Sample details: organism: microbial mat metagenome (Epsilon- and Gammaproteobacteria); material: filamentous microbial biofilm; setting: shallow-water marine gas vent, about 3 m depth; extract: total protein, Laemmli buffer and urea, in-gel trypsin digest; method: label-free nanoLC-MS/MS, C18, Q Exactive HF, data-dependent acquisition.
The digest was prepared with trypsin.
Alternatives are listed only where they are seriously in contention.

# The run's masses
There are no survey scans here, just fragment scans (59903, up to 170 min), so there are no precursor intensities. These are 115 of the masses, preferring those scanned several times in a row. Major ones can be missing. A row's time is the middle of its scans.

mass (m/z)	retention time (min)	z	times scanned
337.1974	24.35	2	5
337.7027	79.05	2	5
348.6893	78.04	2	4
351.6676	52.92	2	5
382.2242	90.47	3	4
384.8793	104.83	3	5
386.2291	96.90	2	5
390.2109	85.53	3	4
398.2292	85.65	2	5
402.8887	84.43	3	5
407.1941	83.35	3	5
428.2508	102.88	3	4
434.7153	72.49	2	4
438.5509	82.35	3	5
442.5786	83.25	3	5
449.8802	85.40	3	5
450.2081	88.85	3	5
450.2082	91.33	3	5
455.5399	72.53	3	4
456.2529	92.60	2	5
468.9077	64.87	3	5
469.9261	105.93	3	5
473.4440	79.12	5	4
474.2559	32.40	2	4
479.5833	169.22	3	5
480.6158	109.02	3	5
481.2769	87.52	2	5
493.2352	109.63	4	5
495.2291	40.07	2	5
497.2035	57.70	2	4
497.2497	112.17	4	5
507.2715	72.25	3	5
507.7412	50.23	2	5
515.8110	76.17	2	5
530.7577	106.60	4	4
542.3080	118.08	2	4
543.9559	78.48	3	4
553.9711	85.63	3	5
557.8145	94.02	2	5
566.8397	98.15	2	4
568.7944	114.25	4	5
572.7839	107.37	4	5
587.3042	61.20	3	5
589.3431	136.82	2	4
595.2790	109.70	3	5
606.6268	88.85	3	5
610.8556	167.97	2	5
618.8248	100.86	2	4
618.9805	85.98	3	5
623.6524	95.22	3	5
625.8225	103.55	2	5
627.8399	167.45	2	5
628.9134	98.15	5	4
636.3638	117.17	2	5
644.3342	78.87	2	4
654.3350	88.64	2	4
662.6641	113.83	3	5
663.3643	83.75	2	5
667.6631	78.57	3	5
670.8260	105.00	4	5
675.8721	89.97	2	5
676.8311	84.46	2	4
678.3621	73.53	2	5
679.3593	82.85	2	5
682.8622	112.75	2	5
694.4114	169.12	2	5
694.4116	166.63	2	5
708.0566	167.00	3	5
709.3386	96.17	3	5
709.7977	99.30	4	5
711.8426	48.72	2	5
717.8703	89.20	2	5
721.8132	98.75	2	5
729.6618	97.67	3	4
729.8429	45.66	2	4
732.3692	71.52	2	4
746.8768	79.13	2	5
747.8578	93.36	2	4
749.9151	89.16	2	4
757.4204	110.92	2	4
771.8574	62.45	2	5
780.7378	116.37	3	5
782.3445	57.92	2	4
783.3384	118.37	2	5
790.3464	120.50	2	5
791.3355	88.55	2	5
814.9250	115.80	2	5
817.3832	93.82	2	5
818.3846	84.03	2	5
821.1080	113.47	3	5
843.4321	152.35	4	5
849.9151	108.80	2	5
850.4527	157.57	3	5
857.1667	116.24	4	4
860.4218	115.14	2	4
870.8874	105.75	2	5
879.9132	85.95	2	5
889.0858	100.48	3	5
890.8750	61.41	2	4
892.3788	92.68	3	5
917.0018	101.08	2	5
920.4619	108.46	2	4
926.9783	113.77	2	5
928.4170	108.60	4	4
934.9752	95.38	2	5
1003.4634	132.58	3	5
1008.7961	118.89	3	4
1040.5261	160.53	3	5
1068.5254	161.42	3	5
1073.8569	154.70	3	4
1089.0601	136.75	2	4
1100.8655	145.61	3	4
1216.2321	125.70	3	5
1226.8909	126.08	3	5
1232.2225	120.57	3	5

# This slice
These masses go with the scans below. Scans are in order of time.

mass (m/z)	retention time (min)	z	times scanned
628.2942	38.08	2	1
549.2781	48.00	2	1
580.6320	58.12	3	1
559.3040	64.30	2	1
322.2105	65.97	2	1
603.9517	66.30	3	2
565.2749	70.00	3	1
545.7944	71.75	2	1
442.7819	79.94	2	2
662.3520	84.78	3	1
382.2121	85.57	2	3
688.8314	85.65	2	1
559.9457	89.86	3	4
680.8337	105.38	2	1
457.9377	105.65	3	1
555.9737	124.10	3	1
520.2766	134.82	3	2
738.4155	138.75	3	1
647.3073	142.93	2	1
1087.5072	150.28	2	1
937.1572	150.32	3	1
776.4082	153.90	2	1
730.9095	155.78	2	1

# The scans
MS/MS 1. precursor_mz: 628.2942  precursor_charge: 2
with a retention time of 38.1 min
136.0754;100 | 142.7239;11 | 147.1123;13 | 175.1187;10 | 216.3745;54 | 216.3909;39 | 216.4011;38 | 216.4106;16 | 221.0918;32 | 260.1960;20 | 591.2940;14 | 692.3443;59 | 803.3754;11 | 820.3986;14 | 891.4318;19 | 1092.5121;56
Potential peptides: {"YGGSAQTSEDLK": 0.99}
Identified fragments: Y immonium 136.0754 | y_1 147.1123 | b_2 221.0918 | y_2 260.1960 | y_5 591.2940 | y_6 692.3443 | y_7-NH3 803.3754 | y_7 820.3986 | y_8 891.4318 | y_11 1092.5121

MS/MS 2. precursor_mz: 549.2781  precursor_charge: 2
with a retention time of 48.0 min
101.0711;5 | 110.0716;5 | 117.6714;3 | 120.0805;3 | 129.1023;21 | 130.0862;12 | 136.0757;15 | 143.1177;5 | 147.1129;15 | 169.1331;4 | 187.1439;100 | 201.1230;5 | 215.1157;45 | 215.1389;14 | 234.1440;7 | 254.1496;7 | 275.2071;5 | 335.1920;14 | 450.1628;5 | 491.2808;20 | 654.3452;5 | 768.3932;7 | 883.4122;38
Potential peptides: {"TLDNYGVTSK": 0.99}
Identified fragments: y_1-H2O 129.1023 | y_1-NH3 130.0862 | Y immonium 136.0757 | y_1 147.1129 | a_2 187.1439 | internal VT 201.1230 | b_2 215.1389 | y_2 234.1440 | y_3 335.1920 | internal DNYG 450.1628 | y_5 491.2808 | y_6 654.3452 | y_7 768.3932 | y_8 883.4122

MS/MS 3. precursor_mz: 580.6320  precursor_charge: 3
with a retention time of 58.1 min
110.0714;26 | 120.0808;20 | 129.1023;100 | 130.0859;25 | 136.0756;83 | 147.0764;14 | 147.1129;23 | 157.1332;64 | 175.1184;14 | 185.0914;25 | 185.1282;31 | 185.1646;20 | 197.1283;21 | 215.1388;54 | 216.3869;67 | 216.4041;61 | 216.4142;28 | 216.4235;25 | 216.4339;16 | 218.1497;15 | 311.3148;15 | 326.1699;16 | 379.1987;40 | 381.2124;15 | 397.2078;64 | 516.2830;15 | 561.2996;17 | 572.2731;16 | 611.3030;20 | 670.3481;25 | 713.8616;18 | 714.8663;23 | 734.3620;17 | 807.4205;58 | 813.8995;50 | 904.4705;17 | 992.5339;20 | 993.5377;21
Potential peptides: {"IAESPSYGKPVTEYAK": 0.99}
Identified fragments: y_1-H2O 129.1023 | y_1-NH3 130.0859 | Y immonium 136.0756 | y_1 147.1129 | a_2 157.1332 | b_2 185.1282 | y_2 218.1497 | y_3 381.2124 | y_5 611.3030 | y_12++ 670.3481 | y_13++ 713.8616 | y_7 807.4205 | y_15++ 813.8995 | y_9 992.5339 | y_9 isotope 993.5377

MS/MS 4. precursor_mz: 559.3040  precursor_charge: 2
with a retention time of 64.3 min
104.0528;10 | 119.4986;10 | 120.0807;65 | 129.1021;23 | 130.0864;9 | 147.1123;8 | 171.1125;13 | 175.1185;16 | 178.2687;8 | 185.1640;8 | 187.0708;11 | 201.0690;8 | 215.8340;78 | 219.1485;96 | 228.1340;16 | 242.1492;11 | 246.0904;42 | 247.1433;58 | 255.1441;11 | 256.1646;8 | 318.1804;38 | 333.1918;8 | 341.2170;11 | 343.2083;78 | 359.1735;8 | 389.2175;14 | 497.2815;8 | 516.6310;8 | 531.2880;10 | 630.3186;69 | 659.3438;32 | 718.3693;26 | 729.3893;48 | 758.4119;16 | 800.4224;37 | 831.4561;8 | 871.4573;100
Potential peptides: {"FVAAVATDAPR": 0.99}
Identified fragments: F immonium 120.0807 | internal VA 171.1125 | y_1 175.1185 | internal DA 187.0708 | a_2 219.1485 | internal VAA 242.1492 | b_2 247.1433 | y_2-NH3 255.1441 | b_3 318.1804 | internal VAAV 341.2170 | y_3 343.2083 | b_4 389.2175 | y_6 630.3186 | y_7 729.3893 | y_8 800.4224 | y_9 871.4573

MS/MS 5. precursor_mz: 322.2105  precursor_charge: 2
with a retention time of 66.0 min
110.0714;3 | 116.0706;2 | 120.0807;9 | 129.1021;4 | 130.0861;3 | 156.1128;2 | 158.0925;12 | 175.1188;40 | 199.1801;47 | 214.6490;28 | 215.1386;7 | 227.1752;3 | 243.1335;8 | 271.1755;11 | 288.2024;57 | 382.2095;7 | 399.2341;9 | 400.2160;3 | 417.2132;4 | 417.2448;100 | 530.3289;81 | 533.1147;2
Potential peptides: none found

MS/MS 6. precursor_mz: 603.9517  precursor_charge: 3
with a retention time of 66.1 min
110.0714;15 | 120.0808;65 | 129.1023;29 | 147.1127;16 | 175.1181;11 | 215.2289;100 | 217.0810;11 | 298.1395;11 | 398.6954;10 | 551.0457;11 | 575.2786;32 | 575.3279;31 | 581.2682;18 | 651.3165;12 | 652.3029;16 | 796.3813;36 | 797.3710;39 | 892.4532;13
Potential peptides: not identified

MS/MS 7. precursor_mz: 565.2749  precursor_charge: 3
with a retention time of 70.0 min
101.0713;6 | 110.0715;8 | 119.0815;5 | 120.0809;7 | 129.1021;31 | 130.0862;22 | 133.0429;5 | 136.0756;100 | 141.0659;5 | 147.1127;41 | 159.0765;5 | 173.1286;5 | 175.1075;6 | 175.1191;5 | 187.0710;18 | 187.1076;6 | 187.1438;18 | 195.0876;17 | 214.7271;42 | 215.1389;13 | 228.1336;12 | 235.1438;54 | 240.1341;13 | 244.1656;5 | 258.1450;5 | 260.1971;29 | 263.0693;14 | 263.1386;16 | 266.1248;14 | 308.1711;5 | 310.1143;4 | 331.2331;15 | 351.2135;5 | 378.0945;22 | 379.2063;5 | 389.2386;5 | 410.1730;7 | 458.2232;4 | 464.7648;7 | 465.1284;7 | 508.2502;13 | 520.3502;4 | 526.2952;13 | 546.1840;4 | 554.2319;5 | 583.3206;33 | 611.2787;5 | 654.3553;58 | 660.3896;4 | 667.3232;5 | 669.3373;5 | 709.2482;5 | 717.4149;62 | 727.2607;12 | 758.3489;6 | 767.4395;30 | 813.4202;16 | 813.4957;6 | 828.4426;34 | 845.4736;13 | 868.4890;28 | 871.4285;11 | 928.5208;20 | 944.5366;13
Potential peptides: {"YVM(+15.99)DDSVTVAEHIAK": 0.99}
Identified fragments: H immonium 110.0715 | y_1-H2O 129.1021 | y_1-NH3 130.0862 | Y immonium 136.0756 | y_1 147.1127 | a_2 235.1438 | b_2 263.1386 | y_3 331.2331 | internal M(+15.99)DD 378.0945 | b_3 410.1730 | internal M(+15.99)DDS 465.1284 | b_6-H2O 709.2482 | b_6 727.2607 | y_7 767.4395 | y_8 868.4890

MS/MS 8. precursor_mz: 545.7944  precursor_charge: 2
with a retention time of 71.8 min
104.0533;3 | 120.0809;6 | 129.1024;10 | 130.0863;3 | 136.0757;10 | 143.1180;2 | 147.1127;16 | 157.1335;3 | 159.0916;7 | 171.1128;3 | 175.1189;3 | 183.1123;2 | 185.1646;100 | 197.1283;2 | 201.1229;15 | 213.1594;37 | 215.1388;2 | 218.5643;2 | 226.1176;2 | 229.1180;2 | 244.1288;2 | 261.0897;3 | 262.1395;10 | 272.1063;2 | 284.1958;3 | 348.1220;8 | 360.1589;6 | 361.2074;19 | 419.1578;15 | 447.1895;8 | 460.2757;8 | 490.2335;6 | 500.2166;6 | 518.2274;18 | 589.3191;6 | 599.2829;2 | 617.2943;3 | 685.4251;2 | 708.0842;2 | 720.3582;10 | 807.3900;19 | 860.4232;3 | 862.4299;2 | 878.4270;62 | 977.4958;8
Potential peptides: {"LLGSMEVVDK": 0.95}
Identified fragments: M immonium 104.0533 | y_1-H2O 129.1024 | y_1-NH3 130.0863 | y_1 147.1127 | y_2-H2O 244.1288 | y_2 262.1395 | b_3 284.1958 | internal SME 348.1220 | internal MEV 360.1589 | y_3 361.2074 | internal SMEV 447.1895 | y_4 460.2757 | y_5 589.3191 | y_6 720.3582 | y_7 807.3900 | y_9 977.4958

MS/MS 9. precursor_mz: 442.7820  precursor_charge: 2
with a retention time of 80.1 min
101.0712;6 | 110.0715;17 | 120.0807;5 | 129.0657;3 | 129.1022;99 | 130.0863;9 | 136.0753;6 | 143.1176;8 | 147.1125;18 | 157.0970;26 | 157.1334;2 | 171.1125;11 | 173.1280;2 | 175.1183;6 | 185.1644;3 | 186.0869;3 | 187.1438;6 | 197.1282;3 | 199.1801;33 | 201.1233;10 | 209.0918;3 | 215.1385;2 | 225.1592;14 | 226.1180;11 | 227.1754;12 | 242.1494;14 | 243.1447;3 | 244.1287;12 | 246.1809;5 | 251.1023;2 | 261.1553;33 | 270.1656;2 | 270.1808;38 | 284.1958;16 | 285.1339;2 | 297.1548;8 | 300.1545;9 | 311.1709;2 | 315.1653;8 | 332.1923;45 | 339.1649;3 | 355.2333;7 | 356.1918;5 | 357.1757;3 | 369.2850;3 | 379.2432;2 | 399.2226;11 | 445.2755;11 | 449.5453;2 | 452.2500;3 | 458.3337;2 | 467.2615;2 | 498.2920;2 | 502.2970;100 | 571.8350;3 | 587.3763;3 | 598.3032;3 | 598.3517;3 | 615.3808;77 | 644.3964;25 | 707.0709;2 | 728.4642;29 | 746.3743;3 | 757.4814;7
Potential peptides: {"GVILGIANK": 0.98}
Identified fragments: a_2 129.1022 | y_1-NH3 130.0863 | internal LG-CO 143.1176 | y_1 147.1125 | b_2 157.0970 | internal LG 171.1125 | internal AN 186.0869 | internal IL-CO 199.1801 | internal IL 227.1754 | internal GIA 242.1494 | y_2-H2O 243.1447 | y_2-NH3 244.1287 | y_2 261.1553 | b_3 270.1808 | internal ILG 284.1958 | y_3-NH3 315.1653 | y_3 332.1923 | internal LGIA 355.2333 | internal GIAN 356.1918 | y_4 445.2755 | y_5 502.2970 | y_6-NH3 598.3517 | y_6 615.3808 | y_7 728.4642

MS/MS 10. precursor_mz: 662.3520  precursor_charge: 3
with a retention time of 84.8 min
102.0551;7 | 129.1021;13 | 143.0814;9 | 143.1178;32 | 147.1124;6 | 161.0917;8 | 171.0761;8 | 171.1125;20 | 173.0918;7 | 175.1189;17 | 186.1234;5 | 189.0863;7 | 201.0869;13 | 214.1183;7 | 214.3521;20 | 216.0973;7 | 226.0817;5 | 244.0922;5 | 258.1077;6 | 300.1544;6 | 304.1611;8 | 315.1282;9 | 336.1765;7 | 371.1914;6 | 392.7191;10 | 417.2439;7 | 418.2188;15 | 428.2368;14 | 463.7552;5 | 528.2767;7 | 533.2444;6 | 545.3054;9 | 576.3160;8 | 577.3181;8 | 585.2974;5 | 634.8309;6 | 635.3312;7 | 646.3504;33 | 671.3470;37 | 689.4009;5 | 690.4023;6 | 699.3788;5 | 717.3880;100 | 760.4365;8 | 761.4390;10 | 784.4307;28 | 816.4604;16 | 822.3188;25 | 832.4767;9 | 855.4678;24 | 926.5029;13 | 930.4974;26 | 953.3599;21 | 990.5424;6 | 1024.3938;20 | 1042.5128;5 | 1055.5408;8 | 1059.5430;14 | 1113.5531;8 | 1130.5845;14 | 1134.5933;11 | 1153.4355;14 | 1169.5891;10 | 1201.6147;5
Potential peptides: {"KAQASGQLAAENVATQLER": 0.99}
Identified fragments: E immonium 102.0551 | internal AA 143.0814 | internal VA-CO 143.1178 | internal VA 171.1125 | internal AT 173.0918 | y_1 175.1189 | internal NV-CO 186.1234 | internal AE 201.0869 | internal NV 214.1183 | internal ASG 216.0973 | internal EN-H2O 226.0817 | internal EN 244.0922 | y_2 304.1611 | internal AEN 315.1282 | b_7++ 336.1765 | internal QLE 371.1914 | b_8++ 392.7191 | y_3 417.2439 | b_9++ 428.2368 | b_10++ 463.7552 | b_11++ 528.2767 | y_4 545.3054 | b_12++ 585.2974 | b_13++ 634.8309 | b_13++ isotope 635.3312 | y_5 646.3504 | b_7 671.3470 | y_6-H2O 699.3788 | y_6 717.3880 | b_8 784.4307 | y_7 816.4604 | b_9 855.4678 | b_10 926.5029 | y_8 930.4974 | y_9-NH3 1042.5128 | b_11 1055.5408 | y_9 1059.5430 | y_10-NH3 1113.5531 | y_10 1130.5845 | b_12 1169.5891 | y_11 1201.6147

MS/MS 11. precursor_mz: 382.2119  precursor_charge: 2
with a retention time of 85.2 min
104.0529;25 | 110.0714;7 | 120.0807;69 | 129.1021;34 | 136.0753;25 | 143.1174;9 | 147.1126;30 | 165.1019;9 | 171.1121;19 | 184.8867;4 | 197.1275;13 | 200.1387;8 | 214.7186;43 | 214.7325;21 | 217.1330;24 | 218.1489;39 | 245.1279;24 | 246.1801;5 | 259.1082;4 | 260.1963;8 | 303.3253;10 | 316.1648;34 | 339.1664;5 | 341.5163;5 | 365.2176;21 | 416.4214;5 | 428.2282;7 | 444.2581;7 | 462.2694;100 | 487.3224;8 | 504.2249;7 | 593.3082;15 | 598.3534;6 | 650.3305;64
Potential peptides: {"LGMPFAK": 0.95}
Identified fragments: M immonium 104.0529 | F immonium 120.0807 | y_1-H2O 129.1021 | a_2 143.1174 | y_1 147.1126 | b_2 171.1121 | y_2-H2O 200.1387 | internal PF-CO 217.1330 | y_2 218.1489 | internal PF 245.1279 | internal PFA 316.1648 | y_3 365.2176 | y_4-H2O 444.2581 | y_4 462.2694 | y_5 593.3082 | y_6 650.3305

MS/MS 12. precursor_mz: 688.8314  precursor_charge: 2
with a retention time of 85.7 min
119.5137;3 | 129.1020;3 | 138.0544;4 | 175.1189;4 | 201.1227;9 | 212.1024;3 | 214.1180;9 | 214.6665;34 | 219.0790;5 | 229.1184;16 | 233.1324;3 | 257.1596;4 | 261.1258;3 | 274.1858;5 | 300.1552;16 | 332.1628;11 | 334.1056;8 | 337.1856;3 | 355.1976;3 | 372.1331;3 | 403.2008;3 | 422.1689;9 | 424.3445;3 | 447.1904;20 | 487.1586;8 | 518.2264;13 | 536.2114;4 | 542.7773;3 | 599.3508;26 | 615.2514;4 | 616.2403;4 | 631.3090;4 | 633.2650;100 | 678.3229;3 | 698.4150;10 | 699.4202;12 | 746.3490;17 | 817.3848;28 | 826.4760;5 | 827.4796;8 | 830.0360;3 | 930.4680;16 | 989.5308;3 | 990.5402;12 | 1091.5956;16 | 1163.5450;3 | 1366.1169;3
Potential peptides: {"LDAM(+15.99)IAIPNC(+57.02)DK": 0.99}
Identified fragments: y_1-H2O 129.1020 | a_2 201.1227 | internal PN 212.1024 | internal AM(+15.99) 219.0790 | b_2 229.1184 | internal M(+15.99)I-CO 233.1324 | internal M(+15.99)I 261.1258 | b_3 300.1552 | internal AM(+15.99)I 332.1628 | internal DAM(+15.99) 334.1056 | internal PNC(+57.02) 372.1331 | internal AM(+15.99)IA 403.2008 | y_3 422.1689 | b_4 447.1904 | internal PNC(+57.02)D 487.1586 | y_4 536.2114 | y_5-H2O 615.2514 | y_5-NH3 616.2403 | b_6 631.3090 | y_5 633.2650 | y_6 746.3490 | y_7 817.3848 | y_8 930.4680
Further peaks fit a co-eluting peptide: VGGATYQVPVEVR, 2+, precursor 687.87. Ions: y_1 175.1189 | b_3 214.1180 | y_2 274.1858 | y_5 599.3508 | y_6 698.4150 | y_7 826.4760

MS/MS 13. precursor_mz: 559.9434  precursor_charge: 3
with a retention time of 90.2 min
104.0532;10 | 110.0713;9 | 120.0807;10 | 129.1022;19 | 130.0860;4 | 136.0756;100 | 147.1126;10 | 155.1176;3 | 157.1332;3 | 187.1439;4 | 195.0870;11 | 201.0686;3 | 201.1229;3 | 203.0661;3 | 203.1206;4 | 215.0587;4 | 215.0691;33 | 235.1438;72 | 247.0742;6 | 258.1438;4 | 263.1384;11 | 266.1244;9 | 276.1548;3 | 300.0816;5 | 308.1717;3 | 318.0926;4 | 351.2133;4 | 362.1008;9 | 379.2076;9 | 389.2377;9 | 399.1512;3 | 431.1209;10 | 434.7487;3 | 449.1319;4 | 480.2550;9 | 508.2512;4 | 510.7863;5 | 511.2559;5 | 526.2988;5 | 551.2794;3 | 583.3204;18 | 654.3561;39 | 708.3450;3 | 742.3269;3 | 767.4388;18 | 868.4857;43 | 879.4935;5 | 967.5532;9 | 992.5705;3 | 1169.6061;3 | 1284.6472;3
Against scan 7, the neutral mass is about 15.99 Da lighter. Shared peaks include that scan's b_2, y_1, y_7 and y_8.
Potential peptides: {"YVMDDSVTVAEHIAK": 0.99}
Identified fragments: M immonium 104.0532 | H immonium 110.0713 | y_1-H2O 129.1022 | y_1-NH3 130.0860 | Y immonium 136.0756 | y_1 147.1126 | y_2-NH3 201.1229 | internal DS 203.0661 | a_2 235.1438 | internal MD 247.0742 | b_2 263.1384 | internal DDS-H2O 300.0816 | internal DDS 318.0926 | internal MDD 362.1008 | y_8++ 434.7487 | internal MDDS 449.1319 | y_13++ 708.3450 | y_7 767.4388 | y_8 868.4857 | y_9 967.5532 | y_11 1169.6061 | y_12 1284.6472

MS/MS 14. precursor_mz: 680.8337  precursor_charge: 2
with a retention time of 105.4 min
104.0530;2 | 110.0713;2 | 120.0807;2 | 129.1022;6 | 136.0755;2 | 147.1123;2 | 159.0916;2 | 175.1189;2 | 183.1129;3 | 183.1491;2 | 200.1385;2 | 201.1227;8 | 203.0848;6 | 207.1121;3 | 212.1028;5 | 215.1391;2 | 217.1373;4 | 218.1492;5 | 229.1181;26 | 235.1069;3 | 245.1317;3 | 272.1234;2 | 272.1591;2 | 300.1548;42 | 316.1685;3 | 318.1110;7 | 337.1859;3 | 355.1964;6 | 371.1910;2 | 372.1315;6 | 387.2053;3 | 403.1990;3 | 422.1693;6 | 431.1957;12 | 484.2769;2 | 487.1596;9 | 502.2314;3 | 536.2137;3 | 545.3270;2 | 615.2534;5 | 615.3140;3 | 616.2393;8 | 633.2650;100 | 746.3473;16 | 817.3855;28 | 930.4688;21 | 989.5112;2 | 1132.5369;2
Against scan 12, the neutral mass is about 16.00 Da lighter. Shared peaks include that scan's b_2, b_3, y_3, y_4, y_5, y_6, y_7 and y_8. Moved by the same mass: scan 12's b_4 to 431.1957, b_6 to 615.3140.
Potential peptides: {"LDAMIAIPNC(+57.02)DK": 0.99}
Identified fragments: M immonium 104.0530 | y_1-H2O 129.1022 | y_1 147.1123 | a_2 201.1227 | internal AM 203.0848 | internal PN 212.1028 | internal MI-CO 217.1373 | b_2 229.1181 | internal MI 245.1317 | a_3 272.1591 | b_3 300.1548 | internal AMI 316.1685 | internal DAM 318.1110 | internal PNC(+57.02) 372.1315 | internal AMIA 387.2053 | a_4 403.1990 | y_3 422.1693 | b_4 431.1957 | internal PNC(+57.02)D 487.1596 | y_4 536.2137 | y_5-H2O 615.2534 | b_6 615.3140 | y_5-NH3 616.2393 | y_5 633.2650 | y_6 746.3473 | y_7 817.3855 | y_8 930.4688 | y_10 1132.5369

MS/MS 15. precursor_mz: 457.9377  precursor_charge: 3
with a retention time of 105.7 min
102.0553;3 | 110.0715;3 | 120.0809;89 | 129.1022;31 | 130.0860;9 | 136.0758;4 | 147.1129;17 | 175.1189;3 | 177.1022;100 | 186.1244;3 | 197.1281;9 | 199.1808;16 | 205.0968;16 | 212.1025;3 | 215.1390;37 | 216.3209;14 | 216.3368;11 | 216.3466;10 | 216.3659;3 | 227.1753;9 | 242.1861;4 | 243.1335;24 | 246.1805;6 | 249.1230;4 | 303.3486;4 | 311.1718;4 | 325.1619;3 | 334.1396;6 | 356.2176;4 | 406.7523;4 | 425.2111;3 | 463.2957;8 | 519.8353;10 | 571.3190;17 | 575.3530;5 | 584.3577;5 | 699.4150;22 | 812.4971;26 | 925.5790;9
Potential peptides: {"GFEIILKNPNVK": 0.99}
Identified fragments: E immonium 102.0553 | F immonium 120.0809 | y_1-H2O 129.1022 | y_1-NH3 130.0860 | y_1 147.1129 | a_2 177.1022 | internal II-CO 199.1808 | b_2 205.0968 | internal NP 212.1025 | internal EI-CO 215.1390 | internal II 227.1753 | internal LK 242.1861 | internal EI 243.1335 | y_2 246.1805 | internal PNV 311.1718 | b_3 334.1396 | internal EII 356.2176 | y_7++ 406.7523 | internal NPNV 425.2111 | y_8++ 463.2957 | y_9++ 519.8353 | y_5 571.3190 | y_10-H2O++ 575.3530 | y_10++ 584.3577 | y_6 699.4150 | y_7 812.4971 | y_8 925.5790

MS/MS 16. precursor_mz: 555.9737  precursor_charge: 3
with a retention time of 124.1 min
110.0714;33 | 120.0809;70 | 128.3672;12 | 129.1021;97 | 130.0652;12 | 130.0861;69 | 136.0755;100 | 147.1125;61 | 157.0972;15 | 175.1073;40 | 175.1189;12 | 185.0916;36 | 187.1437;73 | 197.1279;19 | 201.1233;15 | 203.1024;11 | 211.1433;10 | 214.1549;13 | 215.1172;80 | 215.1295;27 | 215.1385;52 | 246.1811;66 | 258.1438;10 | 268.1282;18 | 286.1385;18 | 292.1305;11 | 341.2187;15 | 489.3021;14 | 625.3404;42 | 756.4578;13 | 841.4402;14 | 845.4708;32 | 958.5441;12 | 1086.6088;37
Potential peptides: {"TTTLYGALNEIKDVK": 0.99}
Identified fragments: y_1-H2O 129.1021 | y_1-NH3 130.0861 | Y immonium 136.0755 | y_1 147.1125 | a_2 175.1073 | b_2-H2O 185.0916 | internal TL-CO 187.1437 | internal TL-H2O 197.1279 | b_2 203.1024 | internal TL 215.1385 | y_2 246.1811 | b_3-H2O 286.1385 | internal YGA 292.1305 | y_4 489.3021 | y_11++ 625.3404 | y_7 845.4708 | y_10 1086.6088

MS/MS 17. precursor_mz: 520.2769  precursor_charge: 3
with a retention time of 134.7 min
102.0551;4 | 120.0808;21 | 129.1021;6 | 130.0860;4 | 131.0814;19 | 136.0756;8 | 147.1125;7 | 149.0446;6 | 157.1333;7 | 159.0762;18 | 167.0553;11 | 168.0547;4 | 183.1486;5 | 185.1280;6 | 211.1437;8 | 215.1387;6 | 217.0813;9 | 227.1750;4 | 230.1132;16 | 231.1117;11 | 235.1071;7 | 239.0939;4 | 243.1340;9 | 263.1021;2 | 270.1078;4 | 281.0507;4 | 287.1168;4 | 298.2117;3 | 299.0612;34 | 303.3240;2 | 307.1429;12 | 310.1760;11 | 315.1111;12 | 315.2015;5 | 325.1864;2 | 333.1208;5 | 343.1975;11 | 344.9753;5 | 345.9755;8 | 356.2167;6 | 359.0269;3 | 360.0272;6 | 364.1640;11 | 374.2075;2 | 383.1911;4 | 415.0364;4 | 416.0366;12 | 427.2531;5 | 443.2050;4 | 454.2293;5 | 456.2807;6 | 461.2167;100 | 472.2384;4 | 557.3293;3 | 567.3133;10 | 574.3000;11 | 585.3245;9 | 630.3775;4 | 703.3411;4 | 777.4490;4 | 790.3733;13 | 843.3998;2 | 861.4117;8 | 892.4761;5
Potential peptides: no peptide assigned

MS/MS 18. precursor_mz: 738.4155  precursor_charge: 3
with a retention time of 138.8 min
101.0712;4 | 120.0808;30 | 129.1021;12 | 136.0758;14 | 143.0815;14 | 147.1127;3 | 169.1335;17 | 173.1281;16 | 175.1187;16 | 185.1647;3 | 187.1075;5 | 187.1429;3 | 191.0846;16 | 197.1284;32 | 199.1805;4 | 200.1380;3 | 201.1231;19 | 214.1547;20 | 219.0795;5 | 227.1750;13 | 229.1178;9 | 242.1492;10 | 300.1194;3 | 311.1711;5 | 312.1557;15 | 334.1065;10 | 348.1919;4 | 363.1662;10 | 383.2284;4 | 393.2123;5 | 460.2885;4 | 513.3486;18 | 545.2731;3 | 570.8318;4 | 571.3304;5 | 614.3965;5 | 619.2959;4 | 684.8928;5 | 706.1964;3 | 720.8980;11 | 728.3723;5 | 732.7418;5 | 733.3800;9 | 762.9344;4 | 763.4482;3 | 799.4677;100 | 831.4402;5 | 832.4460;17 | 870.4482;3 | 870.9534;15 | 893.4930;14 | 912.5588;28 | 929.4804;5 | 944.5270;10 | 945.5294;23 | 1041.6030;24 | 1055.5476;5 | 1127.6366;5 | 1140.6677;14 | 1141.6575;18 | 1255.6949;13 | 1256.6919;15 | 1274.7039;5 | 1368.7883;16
Potential peptides: {"QLSVFNGVLDVEINATPIKR": 0.99}
Identified fragments: a_1 101.0712 | F immonium 120.0808 | internal LS-CO 173.1281 | y_1 175.1187 | internal SV 187.1075 | y_3-NH3++ 200.1380 | internal LS 201.1231 | a_2 214.1547 | internal LD 229.1178 | b_2 242.1492 | b_3-H2O 311.1711 | b_3-NH3 312.1557 | internal ATPI 383.2284 | y_4 513.3486 | y_5 614.3965 | y_12++ 684.8928 | b_7-H2O 728.3723 | precursor-NH3+++ 732.7418 | y_14++ 762.9344 | y_7 799.4677 | y_16++ 893.4930 | y_8 912.5588 | y_9 1041.6030 | b_10-H2O 1055.5476 | y_10 1140.6677 | y_11 1255.6949 | y_11 isotope 1256.6919 | y_12 1368.7883

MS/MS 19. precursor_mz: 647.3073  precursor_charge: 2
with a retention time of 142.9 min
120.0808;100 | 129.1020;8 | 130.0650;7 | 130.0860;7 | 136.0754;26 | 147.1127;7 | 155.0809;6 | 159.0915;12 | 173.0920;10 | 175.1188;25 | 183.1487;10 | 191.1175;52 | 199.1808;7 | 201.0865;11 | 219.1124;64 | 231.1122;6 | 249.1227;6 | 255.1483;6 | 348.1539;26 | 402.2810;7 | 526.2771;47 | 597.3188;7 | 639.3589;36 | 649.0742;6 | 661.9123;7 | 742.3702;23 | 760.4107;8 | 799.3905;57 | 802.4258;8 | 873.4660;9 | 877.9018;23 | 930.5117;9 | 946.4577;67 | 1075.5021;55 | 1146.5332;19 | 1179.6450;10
Potential peptides: {"FAEFC(+57.02)IGFFR": 0.99}
Identified fragments: F immonium 120.0808 | internal AE-CO 173.0920 | y_1 175.1188 | a_2 191.1175 | internal AE 201.0865 | b_2 219.1124 | b_3 348.1539 | y_4 526.2771 | y_5 639.3589 | y_6 799.3905 | y_7 946.4577 | y_8 1075.5021 | y_9 1146.5332

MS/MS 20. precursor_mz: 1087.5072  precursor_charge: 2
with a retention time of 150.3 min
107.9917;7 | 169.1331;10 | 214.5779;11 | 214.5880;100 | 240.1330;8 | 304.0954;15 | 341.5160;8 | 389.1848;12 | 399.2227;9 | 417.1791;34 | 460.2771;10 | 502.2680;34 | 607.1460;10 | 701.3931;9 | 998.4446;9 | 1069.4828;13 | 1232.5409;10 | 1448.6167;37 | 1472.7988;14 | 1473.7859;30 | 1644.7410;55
Potential peptides: {"IGMDLPVSEYAYN(+0.98)MEEALK": 0.80}
Identified fragments: internal GMD 304.0954 | a_4 389.1848 | b_4 417.1791 | y_4 460.2771 | y_8 998.4446 | y_9 1069.4828 | y_10 1232.5409 | y_12 1448.6167 | y_14 1644.7410

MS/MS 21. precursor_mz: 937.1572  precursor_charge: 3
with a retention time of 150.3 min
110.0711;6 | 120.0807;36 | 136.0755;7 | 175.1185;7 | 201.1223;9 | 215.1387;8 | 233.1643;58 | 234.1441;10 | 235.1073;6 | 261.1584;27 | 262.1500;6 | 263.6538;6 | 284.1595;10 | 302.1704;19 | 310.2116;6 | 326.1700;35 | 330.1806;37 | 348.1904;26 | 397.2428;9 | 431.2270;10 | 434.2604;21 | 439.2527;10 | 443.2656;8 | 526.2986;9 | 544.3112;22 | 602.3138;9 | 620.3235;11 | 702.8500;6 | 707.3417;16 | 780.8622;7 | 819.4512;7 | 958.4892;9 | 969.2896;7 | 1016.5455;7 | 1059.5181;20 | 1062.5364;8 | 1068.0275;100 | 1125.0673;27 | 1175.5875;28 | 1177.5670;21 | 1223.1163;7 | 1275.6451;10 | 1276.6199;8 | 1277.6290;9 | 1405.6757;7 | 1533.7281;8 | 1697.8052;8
Potential peptides: {"IFSITLPLDLYEQVDQDAKGESISK": 0.99}
Identified fragments: F immonium 120.0807 | Y immonium 136.0755 | internal SI 201.1223 | internal IT 215.1387 | a_2 233.1643 | y_2 234.1441 | internal FS 235.1073 | b_2 261.1584 | internal SIT-H2O 284.1595 | internal SIT 302.1704 | internal PLD 326.1700 | b_3-H2O 330.1806 | b_3 348.1904 | y_4 434.2604 | internal LPLD 439.2527 | b_4-H2O 443.2656 | b_5-H2O 544.3112 | y_6-H2O 602.3138 | y_6 620.3235 | y_13++ 702.8500 | y_8 819.4512 | y_19-NH3++ 1059.5181 | y_10 1062.5364 | y_19++ 1068.0275 | y_11 1177.5670 | b_22-H2O++ 1223.1163 | y_12 1276.6199 | y_12 isotope 1277.6290 | y_14 1533.7281

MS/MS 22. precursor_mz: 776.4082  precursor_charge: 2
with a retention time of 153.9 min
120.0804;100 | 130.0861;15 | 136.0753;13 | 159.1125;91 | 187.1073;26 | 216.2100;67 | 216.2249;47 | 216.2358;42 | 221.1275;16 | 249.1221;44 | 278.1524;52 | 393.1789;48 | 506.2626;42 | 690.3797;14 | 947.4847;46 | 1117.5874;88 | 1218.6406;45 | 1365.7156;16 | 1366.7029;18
Potential peptides: {"SVFTGLEQAILDMK": 0.99}
Identified fragments: F immonium 120.0804 | y_1-NH3 130.0861 | a_2 159.1125 | b_2 187.1073 | internal FT-CO 221.1275 | internal FT 249.1221 | y_2 278.1524 | y_3 393.1789 | y_4 506.2626 | y_6 690.3797 | y_8 947.4847 | y_10 1117.5874 | y_11 1218.6406 | y_12 1365.7156

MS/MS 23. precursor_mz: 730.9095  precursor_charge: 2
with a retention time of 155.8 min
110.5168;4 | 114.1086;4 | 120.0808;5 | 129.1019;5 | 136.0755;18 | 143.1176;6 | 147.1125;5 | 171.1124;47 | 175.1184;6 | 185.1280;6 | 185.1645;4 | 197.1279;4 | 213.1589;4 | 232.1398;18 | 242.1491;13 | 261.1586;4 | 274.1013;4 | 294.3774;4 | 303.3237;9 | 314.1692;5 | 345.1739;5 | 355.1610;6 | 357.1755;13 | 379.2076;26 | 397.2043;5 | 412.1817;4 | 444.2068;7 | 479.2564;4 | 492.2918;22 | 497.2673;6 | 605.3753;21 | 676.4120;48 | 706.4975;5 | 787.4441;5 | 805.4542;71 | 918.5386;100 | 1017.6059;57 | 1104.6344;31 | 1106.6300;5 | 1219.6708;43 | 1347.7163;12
Potential peptides: {"LGAN(+0.98)SVLEALLFGR": 0.99}
Identified fragments: F immonium 120.0808 | a_2 143.1176 | b_2 171.1124 | y_1 175.1184 | internal AL 185.1280 | internal VL-CO 185.1645 | internal VL 213.1589 | y_2 232.1398 | b_3 242.1491 | internal LF 261.1586 | internal AN(+0.98)S 274.1013 | internal LEA 314.1692 | b_4 357.1755 | y_3 379.2076 | b_5 444.2068 | y_4 492.2918 | y_5 605.3753 | y_6 676.4120 | y_7-H2O 787.4441 | y_7 805.4542 | y_8 918.5386 | y_9 1017.6059 | y_10 1104.6344 | y_11 1219.6708 | y_13 1347.7163

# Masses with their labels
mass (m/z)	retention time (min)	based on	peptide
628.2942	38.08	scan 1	YGGSAQTSEDLK
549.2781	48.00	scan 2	TLDNYGVTSK
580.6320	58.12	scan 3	IAESPSYGKPVTEYAK
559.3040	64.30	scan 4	FVAAVATDAPR
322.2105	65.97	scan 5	unknown
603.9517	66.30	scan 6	unknown
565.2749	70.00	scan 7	YVM(+15.99)DDSVTVAEHIAK
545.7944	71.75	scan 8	LLGSMEVVDK
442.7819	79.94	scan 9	GVILGIANK
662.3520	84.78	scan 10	KAQASGQLAAENVATQLER
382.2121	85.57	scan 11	LGMPFAK
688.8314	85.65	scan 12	LDAM(+15.99)IAIPNC(+57.02)DK
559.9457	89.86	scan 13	YVMDDSVTVAEHIAK
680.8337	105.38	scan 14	LDAMIAIPNC(+57.02)DK
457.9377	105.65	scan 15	GFEIILKNPNVK
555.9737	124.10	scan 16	TTTLYGALNEIKDVK
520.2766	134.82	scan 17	unknown
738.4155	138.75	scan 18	QLSVFNGVLDVEINATPIKR
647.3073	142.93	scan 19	FAEFC(+57.02)IGFFR
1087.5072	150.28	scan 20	IGMDLPVSEYAYN(+0.98)MEEALK (uncertain)
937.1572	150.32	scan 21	IFSITLPLDLYEQVDQDAKGESISK
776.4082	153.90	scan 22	SVFTGLEQAILDMK
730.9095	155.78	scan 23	LGAN(+0.98)SVLEALLFGR